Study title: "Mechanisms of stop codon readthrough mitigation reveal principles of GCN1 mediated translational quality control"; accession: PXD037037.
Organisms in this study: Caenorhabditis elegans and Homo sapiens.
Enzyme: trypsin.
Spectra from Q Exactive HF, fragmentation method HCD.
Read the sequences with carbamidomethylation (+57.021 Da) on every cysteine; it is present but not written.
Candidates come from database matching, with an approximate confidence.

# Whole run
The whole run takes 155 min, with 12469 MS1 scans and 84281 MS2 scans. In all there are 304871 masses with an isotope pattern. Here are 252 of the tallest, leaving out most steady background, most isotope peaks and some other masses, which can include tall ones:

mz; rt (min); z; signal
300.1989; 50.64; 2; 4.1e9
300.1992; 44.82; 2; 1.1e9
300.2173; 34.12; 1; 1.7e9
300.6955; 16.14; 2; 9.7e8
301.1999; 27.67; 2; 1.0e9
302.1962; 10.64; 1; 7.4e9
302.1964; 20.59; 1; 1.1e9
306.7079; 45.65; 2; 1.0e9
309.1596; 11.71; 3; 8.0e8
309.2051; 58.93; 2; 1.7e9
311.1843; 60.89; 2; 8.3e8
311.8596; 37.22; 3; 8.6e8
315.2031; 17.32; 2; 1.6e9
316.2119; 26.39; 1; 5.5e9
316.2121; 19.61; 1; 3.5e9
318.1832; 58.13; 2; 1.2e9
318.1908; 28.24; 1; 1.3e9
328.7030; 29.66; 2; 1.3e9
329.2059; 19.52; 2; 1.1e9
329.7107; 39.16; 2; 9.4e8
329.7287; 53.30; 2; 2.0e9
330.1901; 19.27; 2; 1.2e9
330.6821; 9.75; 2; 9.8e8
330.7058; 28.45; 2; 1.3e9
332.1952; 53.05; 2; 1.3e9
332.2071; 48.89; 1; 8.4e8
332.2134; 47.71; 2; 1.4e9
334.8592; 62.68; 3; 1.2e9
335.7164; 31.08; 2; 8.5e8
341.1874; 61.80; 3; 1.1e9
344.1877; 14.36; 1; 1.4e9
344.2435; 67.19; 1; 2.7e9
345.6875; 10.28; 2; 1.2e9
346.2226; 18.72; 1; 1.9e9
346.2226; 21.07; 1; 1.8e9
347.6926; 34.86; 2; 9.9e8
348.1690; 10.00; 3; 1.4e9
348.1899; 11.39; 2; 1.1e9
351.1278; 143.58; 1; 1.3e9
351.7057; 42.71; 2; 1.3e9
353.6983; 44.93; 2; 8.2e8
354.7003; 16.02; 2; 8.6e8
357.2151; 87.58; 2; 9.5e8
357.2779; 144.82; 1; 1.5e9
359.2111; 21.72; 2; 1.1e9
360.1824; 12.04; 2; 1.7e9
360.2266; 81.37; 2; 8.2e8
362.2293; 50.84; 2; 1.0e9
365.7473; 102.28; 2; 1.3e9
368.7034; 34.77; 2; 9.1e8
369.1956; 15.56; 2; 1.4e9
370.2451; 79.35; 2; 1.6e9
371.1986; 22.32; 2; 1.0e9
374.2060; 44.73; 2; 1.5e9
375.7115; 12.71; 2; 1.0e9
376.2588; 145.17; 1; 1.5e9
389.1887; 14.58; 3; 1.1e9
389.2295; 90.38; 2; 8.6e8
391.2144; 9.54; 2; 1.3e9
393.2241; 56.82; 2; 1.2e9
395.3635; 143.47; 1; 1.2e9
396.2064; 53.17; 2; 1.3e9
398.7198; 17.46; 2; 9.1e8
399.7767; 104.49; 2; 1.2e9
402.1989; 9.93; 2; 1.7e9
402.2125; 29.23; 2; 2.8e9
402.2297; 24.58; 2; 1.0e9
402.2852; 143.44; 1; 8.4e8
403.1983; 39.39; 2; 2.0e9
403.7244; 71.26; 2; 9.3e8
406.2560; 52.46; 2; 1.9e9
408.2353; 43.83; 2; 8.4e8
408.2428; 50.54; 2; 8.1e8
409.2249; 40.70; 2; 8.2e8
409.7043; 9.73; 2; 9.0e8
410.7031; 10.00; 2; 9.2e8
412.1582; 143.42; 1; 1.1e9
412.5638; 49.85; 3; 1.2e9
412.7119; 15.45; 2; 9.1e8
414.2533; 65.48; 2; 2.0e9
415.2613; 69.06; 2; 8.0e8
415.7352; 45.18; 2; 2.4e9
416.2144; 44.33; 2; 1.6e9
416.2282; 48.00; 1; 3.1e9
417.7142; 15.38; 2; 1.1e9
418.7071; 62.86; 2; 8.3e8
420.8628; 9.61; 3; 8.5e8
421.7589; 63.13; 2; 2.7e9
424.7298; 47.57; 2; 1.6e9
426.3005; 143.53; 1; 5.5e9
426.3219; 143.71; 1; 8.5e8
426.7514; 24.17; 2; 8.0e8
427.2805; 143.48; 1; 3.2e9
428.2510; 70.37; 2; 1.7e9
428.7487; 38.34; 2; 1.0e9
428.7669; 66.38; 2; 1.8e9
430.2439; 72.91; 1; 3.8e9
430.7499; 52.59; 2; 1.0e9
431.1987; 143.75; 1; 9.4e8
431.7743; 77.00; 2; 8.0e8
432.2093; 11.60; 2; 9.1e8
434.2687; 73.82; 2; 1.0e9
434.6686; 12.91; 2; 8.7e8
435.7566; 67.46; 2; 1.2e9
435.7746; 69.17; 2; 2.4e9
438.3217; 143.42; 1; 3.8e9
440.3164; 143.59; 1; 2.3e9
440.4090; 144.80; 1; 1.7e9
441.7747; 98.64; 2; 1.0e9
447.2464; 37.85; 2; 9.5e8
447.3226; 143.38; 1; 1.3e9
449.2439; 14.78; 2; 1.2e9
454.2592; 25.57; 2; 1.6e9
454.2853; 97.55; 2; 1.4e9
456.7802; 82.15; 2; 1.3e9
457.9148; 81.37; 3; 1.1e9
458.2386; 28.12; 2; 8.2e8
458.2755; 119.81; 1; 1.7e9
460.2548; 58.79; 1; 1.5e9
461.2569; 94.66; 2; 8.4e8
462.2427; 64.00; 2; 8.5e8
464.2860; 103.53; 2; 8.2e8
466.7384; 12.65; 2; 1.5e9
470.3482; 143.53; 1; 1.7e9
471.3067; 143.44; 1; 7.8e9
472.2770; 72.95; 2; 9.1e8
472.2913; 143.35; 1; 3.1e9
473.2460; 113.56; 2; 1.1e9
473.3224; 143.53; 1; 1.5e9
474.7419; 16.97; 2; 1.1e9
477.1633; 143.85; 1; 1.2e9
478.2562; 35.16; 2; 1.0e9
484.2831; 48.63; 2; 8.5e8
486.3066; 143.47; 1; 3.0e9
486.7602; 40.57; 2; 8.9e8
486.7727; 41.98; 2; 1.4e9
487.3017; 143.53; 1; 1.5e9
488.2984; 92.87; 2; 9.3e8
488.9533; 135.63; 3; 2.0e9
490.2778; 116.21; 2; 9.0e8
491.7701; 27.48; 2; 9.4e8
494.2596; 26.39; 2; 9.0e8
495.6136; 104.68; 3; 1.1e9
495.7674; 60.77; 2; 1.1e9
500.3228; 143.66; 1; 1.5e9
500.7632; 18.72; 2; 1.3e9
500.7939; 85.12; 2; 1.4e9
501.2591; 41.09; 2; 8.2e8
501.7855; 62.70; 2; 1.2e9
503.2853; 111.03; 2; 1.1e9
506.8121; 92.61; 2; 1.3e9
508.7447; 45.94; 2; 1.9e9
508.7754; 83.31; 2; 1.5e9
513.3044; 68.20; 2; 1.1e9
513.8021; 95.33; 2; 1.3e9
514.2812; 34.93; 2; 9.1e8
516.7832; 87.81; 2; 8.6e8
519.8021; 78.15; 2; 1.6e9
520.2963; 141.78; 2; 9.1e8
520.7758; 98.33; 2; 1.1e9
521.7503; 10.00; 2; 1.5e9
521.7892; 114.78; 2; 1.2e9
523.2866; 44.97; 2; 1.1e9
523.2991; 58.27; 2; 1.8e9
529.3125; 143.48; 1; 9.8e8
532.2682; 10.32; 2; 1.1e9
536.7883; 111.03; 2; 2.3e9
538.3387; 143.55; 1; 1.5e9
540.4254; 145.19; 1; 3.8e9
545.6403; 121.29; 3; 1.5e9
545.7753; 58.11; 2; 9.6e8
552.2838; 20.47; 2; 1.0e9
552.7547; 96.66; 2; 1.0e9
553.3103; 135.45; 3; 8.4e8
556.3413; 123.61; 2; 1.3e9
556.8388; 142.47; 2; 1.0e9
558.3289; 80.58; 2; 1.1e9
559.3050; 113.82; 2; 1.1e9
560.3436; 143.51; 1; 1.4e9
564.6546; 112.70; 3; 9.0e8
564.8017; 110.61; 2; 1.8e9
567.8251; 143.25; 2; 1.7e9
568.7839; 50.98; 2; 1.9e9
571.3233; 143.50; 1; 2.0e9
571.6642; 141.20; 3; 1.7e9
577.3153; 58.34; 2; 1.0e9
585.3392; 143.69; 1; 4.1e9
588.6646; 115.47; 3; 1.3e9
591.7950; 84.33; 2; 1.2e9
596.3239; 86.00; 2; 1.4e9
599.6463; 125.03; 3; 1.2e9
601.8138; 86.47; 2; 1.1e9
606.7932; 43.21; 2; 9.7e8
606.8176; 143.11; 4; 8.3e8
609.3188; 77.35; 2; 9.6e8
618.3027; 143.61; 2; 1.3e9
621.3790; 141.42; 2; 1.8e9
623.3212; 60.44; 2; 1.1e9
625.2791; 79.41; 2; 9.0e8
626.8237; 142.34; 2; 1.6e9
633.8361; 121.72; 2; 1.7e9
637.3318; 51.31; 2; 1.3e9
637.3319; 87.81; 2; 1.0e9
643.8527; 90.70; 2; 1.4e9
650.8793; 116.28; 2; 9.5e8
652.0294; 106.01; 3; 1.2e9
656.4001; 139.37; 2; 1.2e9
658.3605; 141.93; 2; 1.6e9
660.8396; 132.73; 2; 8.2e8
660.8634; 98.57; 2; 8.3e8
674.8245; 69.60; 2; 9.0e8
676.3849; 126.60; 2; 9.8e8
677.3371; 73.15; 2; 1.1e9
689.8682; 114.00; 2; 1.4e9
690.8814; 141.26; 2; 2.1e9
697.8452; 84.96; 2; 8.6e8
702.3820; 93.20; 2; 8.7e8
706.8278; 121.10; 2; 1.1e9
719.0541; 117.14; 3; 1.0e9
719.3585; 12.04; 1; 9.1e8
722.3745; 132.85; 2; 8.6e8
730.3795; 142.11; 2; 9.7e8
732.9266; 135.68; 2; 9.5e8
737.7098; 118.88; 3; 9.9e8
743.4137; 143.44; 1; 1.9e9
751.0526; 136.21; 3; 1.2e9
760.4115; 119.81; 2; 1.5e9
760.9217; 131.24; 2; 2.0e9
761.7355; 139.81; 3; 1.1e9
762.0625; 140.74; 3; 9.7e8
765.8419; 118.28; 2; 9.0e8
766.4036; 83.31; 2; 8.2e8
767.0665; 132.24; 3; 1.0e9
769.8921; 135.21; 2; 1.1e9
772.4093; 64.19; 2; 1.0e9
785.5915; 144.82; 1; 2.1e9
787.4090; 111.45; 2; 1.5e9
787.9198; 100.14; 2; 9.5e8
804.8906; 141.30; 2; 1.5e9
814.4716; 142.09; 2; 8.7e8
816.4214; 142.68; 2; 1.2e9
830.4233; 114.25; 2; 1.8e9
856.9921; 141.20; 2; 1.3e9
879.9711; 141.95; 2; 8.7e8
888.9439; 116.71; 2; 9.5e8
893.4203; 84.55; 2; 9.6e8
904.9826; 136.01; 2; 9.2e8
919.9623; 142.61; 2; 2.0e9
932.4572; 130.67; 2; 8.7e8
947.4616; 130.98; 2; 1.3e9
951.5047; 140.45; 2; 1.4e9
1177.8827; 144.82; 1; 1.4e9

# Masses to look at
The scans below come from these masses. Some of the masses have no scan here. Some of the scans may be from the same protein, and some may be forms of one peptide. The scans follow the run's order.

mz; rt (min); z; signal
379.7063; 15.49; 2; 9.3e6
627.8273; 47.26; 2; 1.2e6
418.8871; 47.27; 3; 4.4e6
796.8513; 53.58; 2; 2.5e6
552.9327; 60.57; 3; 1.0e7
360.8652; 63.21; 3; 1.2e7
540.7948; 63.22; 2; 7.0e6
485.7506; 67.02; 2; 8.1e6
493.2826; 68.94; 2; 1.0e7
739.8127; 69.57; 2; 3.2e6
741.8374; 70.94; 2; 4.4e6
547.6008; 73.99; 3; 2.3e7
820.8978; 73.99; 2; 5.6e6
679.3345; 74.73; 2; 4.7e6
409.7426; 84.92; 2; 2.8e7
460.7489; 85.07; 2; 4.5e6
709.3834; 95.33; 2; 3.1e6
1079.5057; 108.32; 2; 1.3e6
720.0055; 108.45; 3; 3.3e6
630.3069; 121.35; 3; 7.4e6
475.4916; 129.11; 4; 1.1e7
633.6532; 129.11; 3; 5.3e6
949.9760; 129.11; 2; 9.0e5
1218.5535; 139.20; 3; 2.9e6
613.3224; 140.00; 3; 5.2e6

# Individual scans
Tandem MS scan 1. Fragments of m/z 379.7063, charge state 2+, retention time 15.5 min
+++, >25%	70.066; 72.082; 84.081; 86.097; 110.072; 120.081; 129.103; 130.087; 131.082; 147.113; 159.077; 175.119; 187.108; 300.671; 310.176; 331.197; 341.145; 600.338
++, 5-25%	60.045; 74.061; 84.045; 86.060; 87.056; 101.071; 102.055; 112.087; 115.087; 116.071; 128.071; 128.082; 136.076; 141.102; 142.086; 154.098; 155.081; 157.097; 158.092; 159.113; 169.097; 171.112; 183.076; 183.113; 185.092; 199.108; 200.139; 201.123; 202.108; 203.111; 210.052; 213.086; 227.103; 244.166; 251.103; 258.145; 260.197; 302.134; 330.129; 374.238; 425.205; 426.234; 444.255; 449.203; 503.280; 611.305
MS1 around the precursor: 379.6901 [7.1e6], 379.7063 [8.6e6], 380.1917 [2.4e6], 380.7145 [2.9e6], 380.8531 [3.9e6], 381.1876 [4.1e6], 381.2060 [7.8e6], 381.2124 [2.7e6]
Identified fragments:
| m/z | ion |
|---|---|
| 131.082 | a_2 |
| 147.113 | y_1 |
| 129.103 | y_1-H2O |
| 84.081 | imm. K-NH3 |
| 86.097 | imm. L/I |
| 300.671 | y_5++ |
| 130.087 | y_1-NH3 |
| 70.066 | imm. P |
| 341.145 | int(PEN) |
| 159.077 | b_2 |
| 600.338 | y_5 |
| 84.045 | imm. E-H2O |
| 60.045 | a_1 |
| 87.056 | imm. N |
| 374.238 | y_3 |
| 503.280 | y_4 |
| 102.055 | imm. E |
| 260.197 | y_2 |
Candidate: SAPENLK (prob. 0.85) or something else (prob. 0.15)

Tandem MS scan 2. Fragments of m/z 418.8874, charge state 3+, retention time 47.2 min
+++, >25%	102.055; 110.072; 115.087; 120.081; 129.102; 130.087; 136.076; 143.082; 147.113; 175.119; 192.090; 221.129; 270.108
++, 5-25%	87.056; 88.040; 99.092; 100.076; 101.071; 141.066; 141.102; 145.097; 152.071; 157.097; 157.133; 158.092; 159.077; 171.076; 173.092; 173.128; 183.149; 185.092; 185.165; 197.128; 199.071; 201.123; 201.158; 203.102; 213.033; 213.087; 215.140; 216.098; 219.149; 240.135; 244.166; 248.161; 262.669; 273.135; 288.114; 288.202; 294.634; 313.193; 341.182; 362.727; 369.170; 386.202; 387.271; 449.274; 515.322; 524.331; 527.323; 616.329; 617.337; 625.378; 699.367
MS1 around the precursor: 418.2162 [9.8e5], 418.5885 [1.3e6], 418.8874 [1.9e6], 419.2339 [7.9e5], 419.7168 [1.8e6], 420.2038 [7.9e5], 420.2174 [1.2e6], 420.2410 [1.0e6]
Identified fragments:
| m/z | ion |
|---|---|
| 110.072 | imm. H |
| 175.119 | y_1 |
| 102.055 | imm. E |
| 387.271 | y_3 |
| 625.378 | y_5 |
| 262.669 | y_4++ |
| 288.202 | y_2 |
| 313.193 | y_5++ |
| 87.056 | a_1 |
| 216.098 | a_2 |
| 524.331 | y_4 |
| 362.727 | y_6++ |
| 158.092 | y_1-NH3 |
Candidate: NEGTEVTHVLR (prob. 0.99)

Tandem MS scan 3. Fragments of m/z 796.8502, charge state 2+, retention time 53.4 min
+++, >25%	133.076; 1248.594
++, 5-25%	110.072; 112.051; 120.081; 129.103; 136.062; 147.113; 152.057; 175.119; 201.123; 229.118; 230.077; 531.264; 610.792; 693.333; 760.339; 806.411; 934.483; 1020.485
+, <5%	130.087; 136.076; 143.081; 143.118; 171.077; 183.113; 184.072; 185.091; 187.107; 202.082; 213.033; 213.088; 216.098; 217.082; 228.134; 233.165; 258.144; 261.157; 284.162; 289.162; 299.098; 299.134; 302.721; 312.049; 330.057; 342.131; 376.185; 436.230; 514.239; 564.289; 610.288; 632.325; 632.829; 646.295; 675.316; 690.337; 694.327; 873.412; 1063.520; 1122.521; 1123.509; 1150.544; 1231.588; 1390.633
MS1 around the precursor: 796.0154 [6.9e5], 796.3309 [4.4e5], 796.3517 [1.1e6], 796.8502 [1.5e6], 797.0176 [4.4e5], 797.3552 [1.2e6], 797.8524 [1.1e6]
Identified fragments: no assignments
Candidate: unassigned

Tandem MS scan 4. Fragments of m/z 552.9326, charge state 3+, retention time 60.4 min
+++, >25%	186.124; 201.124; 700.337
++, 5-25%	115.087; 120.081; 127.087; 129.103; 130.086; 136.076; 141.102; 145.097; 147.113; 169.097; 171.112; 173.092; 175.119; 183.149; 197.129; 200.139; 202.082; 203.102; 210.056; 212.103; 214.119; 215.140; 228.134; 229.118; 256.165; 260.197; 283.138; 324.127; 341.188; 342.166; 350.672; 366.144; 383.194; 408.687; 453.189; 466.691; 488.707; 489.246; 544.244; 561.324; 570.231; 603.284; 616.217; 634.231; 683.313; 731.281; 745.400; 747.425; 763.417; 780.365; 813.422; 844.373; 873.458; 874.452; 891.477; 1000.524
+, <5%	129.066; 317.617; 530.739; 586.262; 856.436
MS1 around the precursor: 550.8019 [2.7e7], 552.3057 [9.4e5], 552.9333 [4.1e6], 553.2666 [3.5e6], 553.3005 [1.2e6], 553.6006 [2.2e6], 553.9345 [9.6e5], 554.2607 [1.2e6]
Identified fragments:
| m/z | ion |
|---|---|
| 700.337 | y_6 |
| 350.672 | y_6++ |
| 603.284 | y_5 |
| 634.231 | b_5 |
| 175.119 | y_1 |
| 844.373 | b_7 |
| 489.246 | y_4 |
| 731.281 | b_6 |
| 813.422 | y_7 |
| 136.076 | imm. Y |
| 366.144 | b_6++ |
| 570.231 | b_5-CH4SO |
| 616.217 | b_5-H2O |
| 683.313 | y_6-NH3 |
| 780.365 | b_7-CH4SO |
| 283.138 | int(PNA) |
| 586.262 | y_5-NH3 |
| 317.617 | b_5++ |
Candidate: YM[+15.9949]HADPILPNANER (prob. 0.99)

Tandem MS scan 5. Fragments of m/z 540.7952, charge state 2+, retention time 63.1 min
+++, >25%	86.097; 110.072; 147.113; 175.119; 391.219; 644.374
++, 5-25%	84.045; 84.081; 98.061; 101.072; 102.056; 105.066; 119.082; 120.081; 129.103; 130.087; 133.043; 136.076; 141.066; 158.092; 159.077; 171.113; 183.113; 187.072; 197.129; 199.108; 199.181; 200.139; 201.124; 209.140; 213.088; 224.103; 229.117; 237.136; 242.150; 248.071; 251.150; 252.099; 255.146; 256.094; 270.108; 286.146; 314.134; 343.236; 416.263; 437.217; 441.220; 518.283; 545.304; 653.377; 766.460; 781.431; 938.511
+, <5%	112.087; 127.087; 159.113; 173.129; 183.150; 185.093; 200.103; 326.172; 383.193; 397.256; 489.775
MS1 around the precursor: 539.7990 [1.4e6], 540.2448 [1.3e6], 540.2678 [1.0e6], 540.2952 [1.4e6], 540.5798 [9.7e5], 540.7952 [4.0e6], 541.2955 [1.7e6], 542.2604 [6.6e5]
Identified fragments:
| m/z | ion |
|---|---|
| 86.097 | imm. L/I |
| 110.072 | imm. H |
| 391.219 | y_6++ |
| 644.374 | y_5 |
| 175.119 | y_1 |
| 545.304 | y_4 |
| 781.431 | y_6 |
| 101.072 | imm. Q |
| 84.045 | imm. E-H2O |
| 201.124 | int(VE-CO) |
| 187.072 | b_2 |
| 159.077 | a_2 |
| 251.150 | int(LH) |
| 229.117 | int(VE) |
| 437.217 | b_4 |
| 242.150 | int(LQ) |
| 237.136 | int(HV) |
| 416.263 | y_3 |
| 102.056 | imm. E |
| 209.140 | int(HV-CO) |
| 158.092 | y_1-NH3 |
| 112.087 | imm. R-NH3 |
Candidate: DALHVELQR (prob. 0.99)

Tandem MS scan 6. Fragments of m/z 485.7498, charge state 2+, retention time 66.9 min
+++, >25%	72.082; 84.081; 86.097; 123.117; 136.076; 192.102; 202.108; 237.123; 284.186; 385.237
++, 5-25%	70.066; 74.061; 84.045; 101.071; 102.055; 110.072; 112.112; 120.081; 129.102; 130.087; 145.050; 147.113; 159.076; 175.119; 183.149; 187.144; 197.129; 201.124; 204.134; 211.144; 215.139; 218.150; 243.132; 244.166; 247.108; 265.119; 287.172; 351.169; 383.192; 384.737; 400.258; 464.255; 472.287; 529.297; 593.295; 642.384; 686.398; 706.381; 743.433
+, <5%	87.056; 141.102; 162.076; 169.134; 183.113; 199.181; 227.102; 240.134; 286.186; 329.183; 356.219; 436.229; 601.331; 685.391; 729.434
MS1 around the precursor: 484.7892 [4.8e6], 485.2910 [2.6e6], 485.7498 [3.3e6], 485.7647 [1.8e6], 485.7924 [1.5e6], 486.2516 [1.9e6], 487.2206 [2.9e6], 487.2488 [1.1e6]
Identified fragments:
| m/z | ion |
|---|---|
| 136.076 | imm. Y |
| 86.097 | imm. L/I |
| 237.123 | a_2 |
| 84.081 | imm. K-NH3 |
| 129.102 | y_1-H2O |
| 147.113 | y_1 |
| 130.087 | y_1-NH3 |
| 102.055 | imm. E |
| 84.045 | imm. E-H2O |
| 593.295 | y_5 |
| 464.255 | y_4 |
| 642.384 | y_6-CH4SO |
| 351.169 | y_3 |
| 706.381 | y_6 |
| 204.134 | y_2 |
| 265.119 | b_2 |
| 247.108 | b_2-H2O |
| 287.172 | y_3-CH4SO |
| 400.258 | y_4-CH4SO |
| 529.297 | y_5-CH4SO |
| 743.433 | y_7-CH4SO |
| 74.061 | imm. T |
| 356.219 | int(IEL) |
Candidate: YTIELM[+15.9949]GK (prob. 0.99)

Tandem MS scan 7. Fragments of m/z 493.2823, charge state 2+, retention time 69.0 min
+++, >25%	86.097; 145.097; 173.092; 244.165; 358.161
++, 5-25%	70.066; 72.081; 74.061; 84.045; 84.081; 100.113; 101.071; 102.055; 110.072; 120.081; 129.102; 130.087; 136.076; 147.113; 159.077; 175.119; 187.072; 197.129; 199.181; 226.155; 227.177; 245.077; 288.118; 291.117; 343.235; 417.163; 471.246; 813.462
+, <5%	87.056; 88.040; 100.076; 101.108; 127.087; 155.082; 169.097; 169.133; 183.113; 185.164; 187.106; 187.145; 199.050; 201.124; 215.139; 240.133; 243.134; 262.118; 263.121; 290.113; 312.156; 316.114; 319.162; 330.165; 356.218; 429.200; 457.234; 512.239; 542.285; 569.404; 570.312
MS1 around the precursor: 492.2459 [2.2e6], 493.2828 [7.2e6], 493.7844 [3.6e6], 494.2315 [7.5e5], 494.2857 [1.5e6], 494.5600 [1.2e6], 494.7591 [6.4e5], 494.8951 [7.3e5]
Identified fragments:
| m/z | ion |
|---|---|
| 145.097 | a_2 |
| 244.165 | y_2 |
| 86.097 | imm. L/I |
| 173.092 | b_2 |
| 358.161 | int(DEI) |
| 74.061 | a_1 |
| 129.102 | y_1-H2O |
| 147.113 | y_1 |
| 72.081 | imm. V |
| 84.081 | imm. K-NH3 |
| 245.077 | int(DE) |
| 471.246 | int(DEII) |
| 70.066 | imm. P |
| 226.155 | y_2-H2O |
| 343.235 | y_3 |
| 187.072 | int(AD) |
| 130.087 | y_1-NH3 |
| 288.118 | b_3 |
| 199.181 | int(II-CO) |
| 159.077 | int(AD-CO) |
| 84.045 | imm. E-H2O |
| 813.462 | y_7 |
| 227.177 | int(II) |
| 417.163 | b_4 |
| 102.055 | imm. E |
| 197.129 | int(VP) |
| 429.200 | int(ADEI) |
| 316.114 | int(ADE) |
| 215.139 | int(EI-CO) |
| 356.218 | int(EII) |
| 101.108 | imm. K |
| 155.082 | b_2-H2O |
| 243.134 | int(EI) |
| 569.404 | y_5 |
| 88.040 | imm. D |
| 169.133 | int(VP-CO) |
| 512.239 | b_5-H2O |
Candidate: TADEIIVPK (prob. 0.99)

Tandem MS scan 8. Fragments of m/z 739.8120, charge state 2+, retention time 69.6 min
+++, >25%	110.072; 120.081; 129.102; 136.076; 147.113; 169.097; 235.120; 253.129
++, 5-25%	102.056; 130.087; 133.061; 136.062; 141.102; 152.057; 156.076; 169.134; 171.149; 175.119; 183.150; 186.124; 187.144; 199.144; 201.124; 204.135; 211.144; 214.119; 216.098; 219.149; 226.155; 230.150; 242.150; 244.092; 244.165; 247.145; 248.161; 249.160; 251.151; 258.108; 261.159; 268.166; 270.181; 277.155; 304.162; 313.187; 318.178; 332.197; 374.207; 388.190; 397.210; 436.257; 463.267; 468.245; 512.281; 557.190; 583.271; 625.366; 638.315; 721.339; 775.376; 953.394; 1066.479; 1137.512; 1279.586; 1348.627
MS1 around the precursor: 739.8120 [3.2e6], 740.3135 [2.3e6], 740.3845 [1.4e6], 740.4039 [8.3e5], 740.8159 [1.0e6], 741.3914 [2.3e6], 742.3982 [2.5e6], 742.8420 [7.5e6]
Identified fragments:
| m/z | ion |
|---|---|
| 129.102 | y_1-H2O |
| 120.081 | imm. F |
| 147.113 | y_1 |
| 110.072 | imm. H |
| 130.087 | y_1-NH3 |
| 248.161 | y_2 |
| 102.056 | imm. E |
| 230.150 | y_2-H2O |
| 638.315 | y_5 |
| 557.190 | b_5 |
| 388.190 | y_6++ |
| 775.376 | y_6 |
Candidate: [-17.0265]-QSENDFHDFQTK (prob. 0.90)

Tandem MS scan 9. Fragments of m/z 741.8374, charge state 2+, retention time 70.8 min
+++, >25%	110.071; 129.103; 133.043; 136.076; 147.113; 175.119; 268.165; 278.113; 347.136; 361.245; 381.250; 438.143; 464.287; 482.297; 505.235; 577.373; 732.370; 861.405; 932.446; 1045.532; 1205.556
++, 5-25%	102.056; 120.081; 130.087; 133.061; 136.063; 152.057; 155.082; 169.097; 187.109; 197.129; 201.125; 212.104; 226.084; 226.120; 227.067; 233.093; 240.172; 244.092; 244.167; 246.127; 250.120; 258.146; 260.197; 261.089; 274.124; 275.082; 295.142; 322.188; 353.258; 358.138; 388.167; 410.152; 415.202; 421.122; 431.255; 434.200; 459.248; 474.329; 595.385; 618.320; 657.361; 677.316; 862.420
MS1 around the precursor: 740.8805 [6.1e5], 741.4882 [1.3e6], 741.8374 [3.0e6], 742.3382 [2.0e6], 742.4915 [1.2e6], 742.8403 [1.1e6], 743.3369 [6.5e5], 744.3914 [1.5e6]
Identified fragments:
| m/z | ion |
|---|---|
| 932.446 | y_9 |
| 136.076 | imm. Y |
| 175.119 | y_1 |
| 1045.532 | y_10 |
| 861.405 | y_8 |
| 505.235 | y_5 |
| 438.143 | b_3 |
| 278.113 | b_2 |
| 133.043 | imm. C(cam) |
| 1205.556 | y_11 |
| 434.200 | y_4 |
| 618.320 | y_6 |
| 261.089 | b_2-NH3 |
| 250.120 | a_2 |
| 421.122 | b_3-NH3 |
| 410.152 | a_3 |
| 388.167 | int(NCL) |
| 102.056 | imm. E |
Candidate: YNCLAENIAGSDR (prob. 0.99)

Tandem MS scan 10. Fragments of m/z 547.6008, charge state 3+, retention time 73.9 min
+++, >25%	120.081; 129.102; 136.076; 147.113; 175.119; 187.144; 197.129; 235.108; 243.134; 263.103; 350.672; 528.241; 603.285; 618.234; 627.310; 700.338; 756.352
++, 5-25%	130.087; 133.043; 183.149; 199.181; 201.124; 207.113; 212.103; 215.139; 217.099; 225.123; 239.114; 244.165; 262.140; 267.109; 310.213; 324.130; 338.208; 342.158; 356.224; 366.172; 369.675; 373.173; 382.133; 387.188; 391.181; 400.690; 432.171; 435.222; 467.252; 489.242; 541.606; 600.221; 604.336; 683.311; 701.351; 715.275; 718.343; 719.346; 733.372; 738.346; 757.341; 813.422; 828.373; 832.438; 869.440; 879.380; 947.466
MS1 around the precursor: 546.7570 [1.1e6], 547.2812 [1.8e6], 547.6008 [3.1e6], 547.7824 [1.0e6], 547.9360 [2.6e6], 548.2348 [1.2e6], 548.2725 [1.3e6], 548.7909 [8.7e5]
Relative to scan 4, the neutral mass is about 16.00 Da lighter. The peaks in common include scan 4's y_1, y_4, y_5, y_6, y_6++ and y_7. Moved by the same mass: that scan's b_5 to 618.234, b_7 to 828.373.
Identified fragments:
| m/z | ion |
|---|---|
| 700.338 | y_6 |
| 350.672 | y_6++ |
| 618.234 | b_5 |
| 603.285 | y_5 |
| 175.119 | y_1 |
| 136.076 | imm. Y |
| 828.373 | b_7 |
| 324.130 | int(HAD) |
| 489.242 | y_4 |
| 432.171 | b_3 |
| 600.221 | b_5-H2O |
| 813.422 | y_7 |
| 342.158 | y_6-NH3++ |
| 683.311 | y_6-NH3 |
Candidate: YMHADPILPNANER (prob. 0.99)

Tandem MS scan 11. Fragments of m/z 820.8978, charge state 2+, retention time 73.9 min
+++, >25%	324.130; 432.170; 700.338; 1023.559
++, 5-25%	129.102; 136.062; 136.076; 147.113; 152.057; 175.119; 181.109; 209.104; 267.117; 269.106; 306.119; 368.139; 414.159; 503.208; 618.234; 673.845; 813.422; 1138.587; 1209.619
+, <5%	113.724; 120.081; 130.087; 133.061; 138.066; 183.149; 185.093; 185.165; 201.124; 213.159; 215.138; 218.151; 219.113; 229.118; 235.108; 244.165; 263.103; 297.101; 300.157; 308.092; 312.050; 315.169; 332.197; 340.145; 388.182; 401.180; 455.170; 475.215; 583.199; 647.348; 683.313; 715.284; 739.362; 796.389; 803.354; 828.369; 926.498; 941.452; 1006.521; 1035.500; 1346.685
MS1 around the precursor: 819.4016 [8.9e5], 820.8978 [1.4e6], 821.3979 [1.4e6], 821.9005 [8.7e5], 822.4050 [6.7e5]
The same neutral mass as scan 10, at another charge and at about the same time. The peaks in common include that scan's b_3, b_5, b_7, y_1, y_6 and y_7.
Identified fragments:
| m/z | ion |
|---|---|
| 1023.559 | y_9 |
| 432.170 | b_3 |
| 324.130 | int(HAD) |
| 700.338 | y_6 |
| 1138.587 | y_10 |
| 618.234 | b_5 |
| 209.104 | int(HA) |
| 1209.619 | y_11 |
| 673.845 | y_12++ |
| 813.422 | y_7 |
| 175.119 | y_1 |
| 414.159 | b_3-H2O |
| 136.076 | imm. Y |
| 181.109 | int(HA-CO) |
| 503.208 | b_4 |
| 269.106 | int(MH) |
| 267.117 | a_2 |
| 455.170 | int(MHAD) |
| 683.313 | y_6-NH3 |
| 340.145 | int(MHA) |
| 941.452 | b_8 |
| 926.498 | y_8 |
| 475.215 | a_4 |
| 1006.521 | y_9-NH3 |
| 1346.685 | y_12 |
| 828.369 | b_7 |
| 739.362 | y_13++ |
| 715.284 | b_6 |
| 796.389 | y_7-NH3 |
| 401.180 | y_3-NH3 |
Candidate: YMHADPILPNANER (prob. 0.99)

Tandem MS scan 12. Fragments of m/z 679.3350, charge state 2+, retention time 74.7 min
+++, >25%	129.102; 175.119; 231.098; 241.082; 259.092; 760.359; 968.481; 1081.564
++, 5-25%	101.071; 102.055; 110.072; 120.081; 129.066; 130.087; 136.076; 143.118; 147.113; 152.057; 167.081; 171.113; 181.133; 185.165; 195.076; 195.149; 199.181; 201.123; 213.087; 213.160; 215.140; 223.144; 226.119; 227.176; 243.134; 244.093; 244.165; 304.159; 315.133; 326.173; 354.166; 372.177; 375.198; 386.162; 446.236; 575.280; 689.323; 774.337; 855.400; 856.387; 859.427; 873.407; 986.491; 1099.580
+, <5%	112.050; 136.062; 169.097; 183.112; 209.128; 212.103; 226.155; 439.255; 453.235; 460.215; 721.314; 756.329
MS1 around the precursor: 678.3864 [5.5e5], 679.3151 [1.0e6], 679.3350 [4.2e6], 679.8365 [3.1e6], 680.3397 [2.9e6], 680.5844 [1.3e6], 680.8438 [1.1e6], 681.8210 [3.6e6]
Identified fragments: no assignments
Candidate: unknown

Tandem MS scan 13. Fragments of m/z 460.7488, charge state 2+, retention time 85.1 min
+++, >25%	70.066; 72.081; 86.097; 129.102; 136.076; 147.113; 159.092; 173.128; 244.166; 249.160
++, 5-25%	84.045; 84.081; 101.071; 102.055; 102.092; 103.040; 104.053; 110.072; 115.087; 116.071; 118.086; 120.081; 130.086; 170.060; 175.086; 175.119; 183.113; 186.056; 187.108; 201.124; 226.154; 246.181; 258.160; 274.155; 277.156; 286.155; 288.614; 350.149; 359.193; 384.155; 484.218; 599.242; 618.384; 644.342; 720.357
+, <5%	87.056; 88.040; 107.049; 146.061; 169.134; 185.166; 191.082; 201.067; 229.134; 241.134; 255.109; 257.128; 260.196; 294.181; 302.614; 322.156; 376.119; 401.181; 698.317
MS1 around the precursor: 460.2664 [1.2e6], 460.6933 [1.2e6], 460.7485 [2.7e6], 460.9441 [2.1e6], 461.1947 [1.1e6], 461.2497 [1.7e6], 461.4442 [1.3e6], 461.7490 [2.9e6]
Identified fragments:
| m/z | ion |
|---|---|
| 86.097 | imm. L/I |
| 72.081 | imm. V |
| 244.166 | y_2 |
| 136.076 | imm. Y |
| 147.113 | y_1 |
| 70.066 | imm. P |
| 129.102 | y_1-H2O |
| 249.160 | a_2 |
| 159.092 | imm. W |
| 84.081 | imm. K-NH3 |
| 130.086 | y_1-NH3 |
| 359.193 | y_3 |
| 226.154 | y_2-H2O |
| 644.342 | y_5 |
| 258.160 | int(WV-CO) |
| 286.155 | int(WV) |
| 350.149 | int(YW) |
| 277.156 | b_2 |
| 401.181 | int(WVD) |
| 322.156 | int(YW-CO) |
| 88.040 | imm. D |
Candidate: IYWVDPK (prob. 0.80) or something else (prob. 0.20)

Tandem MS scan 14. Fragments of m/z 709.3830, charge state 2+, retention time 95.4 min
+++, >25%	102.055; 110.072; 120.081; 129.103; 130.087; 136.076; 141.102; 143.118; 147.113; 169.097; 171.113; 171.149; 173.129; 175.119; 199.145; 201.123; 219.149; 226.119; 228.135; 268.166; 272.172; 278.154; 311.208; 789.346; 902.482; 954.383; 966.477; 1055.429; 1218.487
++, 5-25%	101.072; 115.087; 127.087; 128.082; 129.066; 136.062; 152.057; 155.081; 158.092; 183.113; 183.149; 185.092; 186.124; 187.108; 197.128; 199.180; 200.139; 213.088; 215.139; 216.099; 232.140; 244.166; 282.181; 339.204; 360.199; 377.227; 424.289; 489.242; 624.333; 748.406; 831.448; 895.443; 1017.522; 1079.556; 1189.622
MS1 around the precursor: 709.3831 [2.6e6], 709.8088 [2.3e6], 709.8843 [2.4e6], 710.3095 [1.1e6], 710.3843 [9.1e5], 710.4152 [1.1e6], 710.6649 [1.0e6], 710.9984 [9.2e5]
Identified fragments:
| m/z | ion |
|---|---|
| 147.113 | y_1 |
| 129.103 | y_1-H2O |
| 226.119 | int(GPA) |
| 966.477 | y_9 |
| 130.087 | y_1-NH3 |
| 171.113 | b_2 |
| 143.118 | a_2 |
| 902.482 | y_9-CH4SO |
| 311.208 | a_4 |
| 268.166 | b_3 |
| 278.154 | y_2 |
| 339.204 | b_4 |
| 624.333 | y_12++ |
| 1079.556 | y_10 |
| 282.181 | int(PAL) |
| 831.448 | y_8-CH4SO |
| 360.199 | y_3-NH3 |
| 377.227 | y_3 |
| 748.406 | y_7 |
| 895.443 | y_8 |
Candidate: LGPALAM[+15.9949]GNTVVMK (prob. 0.99)

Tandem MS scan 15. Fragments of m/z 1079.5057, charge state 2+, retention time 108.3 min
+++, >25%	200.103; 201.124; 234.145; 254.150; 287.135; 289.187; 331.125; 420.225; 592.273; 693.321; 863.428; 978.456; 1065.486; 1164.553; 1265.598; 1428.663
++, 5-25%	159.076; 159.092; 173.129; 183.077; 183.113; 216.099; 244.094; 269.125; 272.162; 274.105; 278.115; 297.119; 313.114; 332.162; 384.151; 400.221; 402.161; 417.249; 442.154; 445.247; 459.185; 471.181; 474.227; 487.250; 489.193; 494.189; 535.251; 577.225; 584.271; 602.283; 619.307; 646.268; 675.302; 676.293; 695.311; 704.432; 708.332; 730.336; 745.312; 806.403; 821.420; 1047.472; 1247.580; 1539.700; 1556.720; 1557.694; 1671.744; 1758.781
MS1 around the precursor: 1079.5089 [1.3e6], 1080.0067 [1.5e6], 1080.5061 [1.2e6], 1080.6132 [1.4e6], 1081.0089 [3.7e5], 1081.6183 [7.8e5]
Identified fragments:
| m/z | ion |
|---|---|
| 1065.486 | y_10 |
| 693.321 | y_6 |
| 1265.598 | y_12 |
| 863.428 | y_8 |
| 420.225 | y_3 |
| 592.273 | y_5 |
| 1164.553 | y_11 |
| 1428.663 | y_13 |
| 254.150 | b_3-H2O |
| 200.103 | int(AQ) |
| 201.124 | b_2 |
| 287.135 | int(SAQ) |
| 978.456 | y_9 |
| 331.125 | int(QSD) |
| 234.145 | y_2 |
| 183.113 | b_2-H2O |
| 1758.781 | y_16 |
| 400.221 | b_4 |
| 535.251 | y_4 |
| 1539.700 | y_14-NH3 |
| 602.283 | b_6 |
| 173.129 | a_2 |
| 159.076 | int(SA) |
| 1671.744 | y_15 |
| 216.099 | int(QS) |
| 159.092 | imm. W |
| 459.185 | int(QSDQ) |
| 402.161 | int(AQSD) |
| 1556.720 | y_14 |
| 244.094 | int(DQ) |
| 730.336 | b_7 |
| 313.114 | int(QSD-H2O) |
| 269.125 | int(SAQ-H2O) |
| 584.271 | b_6-H2O |
| 1047.472 | y_10-H2O |
| 676.293 | y_6-NH3 |
| 806.403 | y_7 |
| 272.162 | b_3 |
| 1247.580 | y_12-H2O |
| 494.189 | int(SDQY) |
| 487.250 | b_5 |
| 274.105 | int(TGD) |
Candidate: LSAQSDQYTVSDGITGDWSK (prob. 0.99)

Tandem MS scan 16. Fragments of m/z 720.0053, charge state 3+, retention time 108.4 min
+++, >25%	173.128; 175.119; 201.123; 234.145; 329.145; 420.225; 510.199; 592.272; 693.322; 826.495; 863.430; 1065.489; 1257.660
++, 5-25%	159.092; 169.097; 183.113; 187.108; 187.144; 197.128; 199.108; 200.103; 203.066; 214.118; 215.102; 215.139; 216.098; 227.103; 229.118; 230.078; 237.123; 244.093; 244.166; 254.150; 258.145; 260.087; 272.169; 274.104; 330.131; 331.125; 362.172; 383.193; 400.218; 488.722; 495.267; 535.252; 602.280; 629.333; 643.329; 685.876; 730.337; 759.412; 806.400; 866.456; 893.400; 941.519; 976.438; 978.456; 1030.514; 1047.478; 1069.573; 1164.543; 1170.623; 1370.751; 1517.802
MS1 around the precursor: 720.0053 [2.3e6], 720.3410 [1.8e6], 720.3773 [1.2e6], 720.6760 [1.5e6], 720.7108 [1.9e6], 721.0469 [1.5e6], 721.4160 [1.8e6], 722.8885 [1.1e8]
The same neutral mass as scan 15, at another charge and at about the same time. Recurring here: scan 15's y_4, y_5, y_6, y_7, y_8, y_9, y_10 and y_11.
Identified fragments:
| m/z | ion |
|---|---|
| 693.322 | y_6 |
| 1065.489 | y_10 |
| 592.272 | y_5 |
| 201.123 | b_2 |
| 420.225 | y_3 |
| 863.430 | y_8 |
| 173.128 | a_2 |
| 234.145 | y_2 |
| 159.092 | imm. W |
| 244.166 | a_3 |
| 187.108 | int(VS) |
| 978.456 | y_9 |
| 331.125 | int(QSD) |
| 215.139 | int(IT) |
| 383.193 | b_4-NH3 |
| 400.218 | b_4 |
| 976.438 | b_9-H2O |
| 169.097 | int(VS-H2O) |
| 730.337 | b_7 |
| 260.087 | int(SDG) |
| 254.150 | b_3-H2O |
| 203.066 | int(SD) |
| 1047.478 | y_10-H2O |
| 535.252 | y_4 |
| 602.280 | b_6 |
| 244.093 | int(DQ) |
| 200.103 | int(AQ) |
| 187.144 | int(IT-CO) |
| 893.400 | b_8 |
| 1164.543 | y_11 |
| 197.128 | int(IT-H2O) |
| 806.400 | y_7 |
| 274.104 | int(TGD) |
| 216.098 | int(QS) |
| 183.113 | b_2-H2O |
Candidate: LSAQSDQYTVSDGITGDWSK (prob. 0.99)
Looks chimeric with: VNDVDVFLSTQDGQIQRPK, 3+, precursor 720.38. Ions: b_2 214.118, b_3 329.145, y_7 826.495, y_8 941.519, y_9 1069.573, y_10 1170.623, y_11 1257.660, y_13 1517.802

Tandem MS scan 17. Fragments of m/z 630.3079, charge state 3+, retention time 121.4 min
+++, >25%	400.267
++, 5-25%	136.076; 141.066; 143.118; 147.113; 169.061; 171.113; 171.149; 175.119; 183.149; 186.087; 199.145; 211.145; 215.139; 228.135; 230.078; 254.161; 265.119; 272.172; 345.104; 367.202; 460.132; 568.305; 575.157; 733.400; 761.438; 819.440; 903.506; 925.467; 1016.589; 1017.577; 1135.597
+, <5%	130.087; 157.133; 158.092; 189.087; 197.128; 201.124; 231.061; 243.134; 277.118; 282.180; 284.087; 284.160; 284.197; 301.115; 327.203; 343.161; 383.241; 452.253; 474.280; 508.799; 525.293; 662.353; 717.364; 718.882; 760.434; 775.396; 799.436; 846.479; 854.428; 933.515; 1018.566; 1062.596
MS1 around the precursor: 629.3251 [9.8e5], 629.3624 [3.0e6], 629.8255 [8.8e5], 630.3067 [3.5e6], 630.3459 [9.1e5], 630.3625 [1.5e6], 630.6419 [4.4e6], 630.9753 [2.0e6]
Identified fragments:
| m/z | ion |
|---|---|
| 400.267 | y_3 |
| 903.506 | y_8 |
| 733.400 | y_6 |
| 1016.589 | y_9 |
| 186.087 | b_2 |
| 345.104 | int(NDD) |
| 143.118 | int(IG-CO) |
| 169.061 | b_2-NH3 |
| 230.078 | int(ND) |
| 460.132 | int(NDDD) |
| 147.113 | y_1 |
| 367.202 | y_6++ |
| 254.161 | int(PR) |
| 171.113 | int(IG) |
| 130.087 | y_1-NH3 |
| 343.161 | int(NDI) |
| 284.087 | b_3-NH3 |
| 158.092 | a_2 |
| 301.115 | b_3 |
| 452.253 | y_8++ |
| 846.479 | y_7 |
| 383.241 | y_3-NH3 |
| 231.061 | int(DD) |
| 508.799 | y_9++ |
| 284.197 | int(IIG) |
Candidate: ANDDDNDIIGIAFDPRK (prob. 0.99)

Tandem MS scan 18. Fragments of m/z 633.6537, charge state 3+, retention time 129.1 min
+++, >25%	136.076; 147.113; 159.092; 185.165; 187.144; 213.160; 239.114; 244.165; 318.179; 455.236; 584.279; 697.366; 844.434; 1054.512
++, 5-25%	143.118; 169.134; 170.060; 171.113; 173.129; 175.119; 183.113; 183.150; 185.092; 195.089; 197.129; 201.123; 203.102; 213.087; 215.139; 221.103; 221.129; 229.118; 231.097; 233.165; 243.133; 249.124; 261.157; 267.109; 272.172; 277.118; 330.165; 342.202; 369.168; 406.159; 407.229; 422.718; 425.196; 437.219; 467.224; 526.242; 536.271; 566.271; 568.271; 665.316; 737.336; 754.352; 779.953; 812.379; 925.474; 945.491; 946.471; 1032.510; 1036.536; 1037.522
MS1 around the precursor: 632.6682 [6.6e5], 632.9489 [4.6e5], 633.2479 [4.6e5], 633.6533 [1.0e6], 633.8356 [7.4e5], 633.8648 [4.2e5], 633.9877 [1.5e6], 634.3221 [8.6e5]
Identified fragments:
| m/z | ion |
|---|---|
| 455.236 | y_4 |
| 697.366 | y_6 |
| 584.279 | y_5 |
| 147.113 | y_1 |
| 159.092 | imm. W |
| 844.434 | y_7 |
| 318.179 | y_3 |
| 754.352 | b_6 |
| 467.224 | int(HTID) |
| 261.157 | y_2 |
| 1032.510 | y_9 |
| 566.271 | y_5-H2O |
| 330.165 | int(TID) |
| 945.491 | y_8 |
| 422.718 | y_7++ |
| 1037.522 | b_9-H2O |
| 526.242 | b_4 |
| 425.196 | b_3 |
Candidate: WTHTIDLSTFLEHGNK (prob. 0.99)
Looks chimeric with: LVELFEEYPK, 2+, precursor 633.84. Ions: b_2 213.160, y_2 244.165, b_3 342.202, y_3 407.229, y_4 536.271, y_5 665.316, y_7 925.474, y_8 1054.512

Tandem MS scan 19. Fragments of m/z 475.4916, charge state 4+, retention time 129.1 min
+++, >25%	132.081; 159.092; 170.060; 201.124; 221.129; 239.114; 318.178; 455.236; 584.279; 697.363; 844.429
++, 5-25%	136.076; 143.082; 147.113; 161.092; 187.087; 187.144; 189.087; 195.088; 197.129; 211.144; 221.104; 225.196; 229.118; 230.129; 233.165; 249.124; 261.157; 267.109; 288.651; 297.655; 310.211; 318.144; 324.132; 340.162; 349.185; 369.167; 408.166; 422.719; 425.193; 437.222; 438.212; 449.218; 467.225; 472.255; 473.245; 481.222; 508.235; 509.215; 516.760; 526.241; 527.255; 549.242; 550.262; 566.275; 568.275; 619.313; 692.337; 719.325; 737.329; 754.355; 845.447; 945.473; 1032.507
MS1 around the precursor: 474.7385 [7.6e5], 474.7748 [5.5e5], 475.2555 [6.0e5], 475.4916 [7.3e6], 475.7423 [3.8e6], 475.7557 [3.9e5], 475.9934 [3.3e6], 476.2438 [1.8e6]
The same neutral mass as scan 18, at another charge and at about the same time. The peaks in common include that scan's y_3, y_4, y_5, y_6, y_7, y_7++, y_8 and y_9.
Identified fragments:
| m/z | ion |
|---|---|
| 159.092 | imm. W |
| 697.363 | y_6 |
| 455.236 | y_4 |
| 584.279 | y_5 |
| 318.178 | y_3 |
| 844.429 | y_7 |
| 261.157 | y_2 |
| 754.355 | b_6 |
| 147.113 | y_1 |
| 422.719 | y_7++ |
| 945.473 | y_8 |
| 473.245 | y_8++ |
| 425.193 | b_3 |
| 467.225 | int(HTID) |
| 516.760 | y_9++ |
| 1032.507 | y_9 |
| 437.222 | y_4-H2O |
| 349.185 | y_6++ |
| 526.241 | b_4 |
| 340.162 | int(THT) |
| 438.212 | y_4-NH3 |
| 508.235 | b_4-H2O |
| 324.132 | int(EHG) |
Candidate: WTHTIDLSTFLEHGNK (prob. 0.99)

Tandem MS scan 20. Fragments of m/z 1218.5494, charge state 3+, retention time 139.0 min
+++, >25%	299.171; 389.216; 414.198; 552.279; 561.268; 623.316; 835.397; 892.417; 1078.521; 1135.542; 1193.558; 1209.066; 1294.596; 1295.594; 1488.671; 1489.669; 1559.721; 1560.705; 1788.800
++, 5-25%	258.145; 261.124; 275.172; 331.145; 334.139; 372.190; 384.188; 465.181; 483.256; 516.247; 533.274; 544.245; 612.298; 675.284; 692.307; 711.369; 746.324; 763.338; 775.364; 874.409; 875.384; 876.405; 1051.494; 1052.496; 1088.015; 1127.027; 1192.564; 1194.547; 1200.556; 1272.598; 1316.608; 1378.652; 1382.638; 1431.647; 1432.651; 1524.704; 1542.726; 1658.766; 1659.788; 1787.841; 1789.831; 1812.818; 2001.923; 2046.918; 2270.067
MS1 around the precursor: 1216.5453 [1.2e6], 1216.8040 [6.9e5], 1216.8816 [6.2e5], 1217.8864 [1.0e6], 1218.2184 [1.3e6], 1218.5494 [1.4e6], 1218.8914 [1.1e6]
Identified fragments: no assignments
Candidate: no reliable match

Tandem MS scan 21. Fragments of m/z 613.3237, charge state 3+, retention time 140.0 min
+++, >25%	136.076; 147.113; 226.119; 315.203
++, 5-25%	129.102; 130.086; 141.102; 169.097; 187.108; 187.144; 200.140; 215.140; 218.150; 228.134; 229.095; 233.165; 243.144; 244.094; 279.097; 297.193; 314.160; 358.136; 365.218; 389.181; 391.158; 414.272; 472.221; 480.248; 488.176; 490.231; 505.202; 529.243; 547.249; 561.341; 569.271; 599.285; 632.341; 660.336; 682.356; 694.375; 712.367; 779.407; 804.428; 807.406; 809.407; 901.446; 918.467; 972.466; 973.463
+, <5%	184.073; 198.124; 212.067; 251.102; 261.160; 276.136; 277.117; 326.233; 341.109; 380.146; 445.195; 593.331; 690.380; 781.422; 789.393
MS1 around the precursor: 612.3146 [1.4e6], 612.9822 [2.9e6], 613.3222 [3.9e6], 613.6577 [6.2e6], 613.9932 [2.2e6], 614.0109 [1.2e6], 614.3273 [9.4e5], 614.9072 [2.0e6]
Identified fragments:
| m/z | ion |
|---|---|
| 315.203 | y_3 |
| 136.076 | imm. Y |
| 226.119 | b_2 |
| 147.113 | y_1 |
| 218.150 | y_2 |
| 660.336 | b_6 |
| 129.102 | y_1-H2O |
| 389.181 | b_3 |
| 547.249 | b_5 |
| 632.341 | a_6 |
| 414.272 | y_4 |
| 358.136 | int(NNE) |
| 130.086 | y_1-NH3 |
| 807.406 | b_7 |
| 169.097 | int(PA) |
| 233.165 | int(IF-CO) |
| 229.095 | int(NN) |
| 244.094 | int(NE) |
| 141.102 | int(PA-CO) |
| 505.202 | int(NNEF) |
| 529.243 | b_5-H2O |
| 561.341 | y_5 |
| 779.407 | a_7 |
| 918.467 | y_8 |
| 490.231 | b_4 |
| 200.140 | y_2-H2O |
| 228.134 | int(IN) |
| 804.428 | y_7 |
| 472.221 | b_4-H2O |
| 901.446 | y_8-NH3 |
| 297.193 | y_3-H2O |
| 277.117 | int(EF) |
| 690.380 | y_6 |
| 198.124 | a_2 |
| 789.393 | b_7-H2O |
| 261.160 | int(IF) |
Candidate: PQYTGIFINNEFVPAK (prob. 0.99)

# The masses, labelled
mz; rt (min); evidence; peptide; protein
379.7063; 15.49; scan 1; SAPENLK; gcs-1
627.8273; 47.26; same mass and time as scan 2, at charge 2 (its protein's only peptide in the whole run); NEGTEVTHVLR; Uncharacterized protein (Q20960) (rests on one peptide)
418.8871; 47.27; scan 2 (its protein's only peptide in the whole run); NEGTEVTHVLR; Uncharacterized protein (Q20960) (rests on one peptide)
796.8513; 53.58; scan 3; unknown; -
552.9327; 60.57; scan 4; YM[+15.9949]HADPILPNANER; Secreted protein (O45855)
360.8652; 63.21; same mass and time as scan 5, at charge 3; DALHVELQR; wrk-1
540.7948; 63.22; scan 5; DALHVELQR; wrk-1
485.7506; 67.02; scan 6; YTIELM[+15.9949]GK; Secreted protein (O45855)
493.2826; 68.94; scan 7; TADEIIVPK; lrp-1
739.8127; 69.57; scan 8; [-17.0265]-QSENDFHDFQTK; tgs-1
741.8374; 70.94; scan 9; YNCLAENIAGSDR; wrk-1
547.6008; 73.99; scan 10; YMHADPILPNANER; Secreted protein (O45855)
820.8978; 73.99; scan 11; YMHADPILPNANER; Secreted protein (O45855)
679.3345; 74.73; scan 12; unknown; -
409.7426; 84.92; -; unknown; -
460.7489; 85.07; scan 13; IYWVDPK (uncertain); lrp-1, if the peptide is right
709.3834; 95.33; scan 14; LGPALAM[+15.9949]GNTVVMK; alh-1
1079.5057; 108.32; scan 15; LSAQSDQYTVSDGITGDWSK; Secreted protein (O45855)
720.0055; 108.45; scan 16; LSAQSDQYTVSDGITGDWSK; Secreted protein (O45855)
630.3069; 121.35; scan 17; ANDDDNDIIGIAFDPRK; lrp-1
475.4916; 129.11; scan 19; WTHTIDLSTFLEHGNK; wrk-1
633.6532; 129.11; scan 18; WTHTIDLSTFLEHGNK; wrk-1
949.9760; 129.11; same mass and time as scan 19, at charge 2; WTHTIDLSTFLEHGNK; wrk-1
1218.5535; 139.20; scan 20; unknown; -
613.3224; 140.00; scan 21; PQYTGIFINNEFVPAK; alh-1

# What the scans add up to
- Scans 4, 6, 10, 11, 15 and 16: 3 peptides of Secreted protein (CELE_T27E7.1, O45855). These scans cover residues 99-132 and 183-190 of its 226 residues.
- Scans 5, 9, 18 and 19: 3 peptides of Ig-like domain-containing protein (wrk-1, Q5WRR1). These scans cover residues 193-205, 381-396 and 415-423 of its 452 residues.
- Scans 7 and 17: 2 peptides of Low-density lipoprotein receptor-related protein (lrp-1, Q04833). These scans cover residues 4210-4226 and 4709-4717 of its 4753 residues. Scan 13 may belong here too.
- Scans 14 and 21: 2 peptides of Aldehyde dehydrogenase domain-containing protein (alh-1, Q20780). These scans cover residues 27-42 and 189-202 of its 510 residues.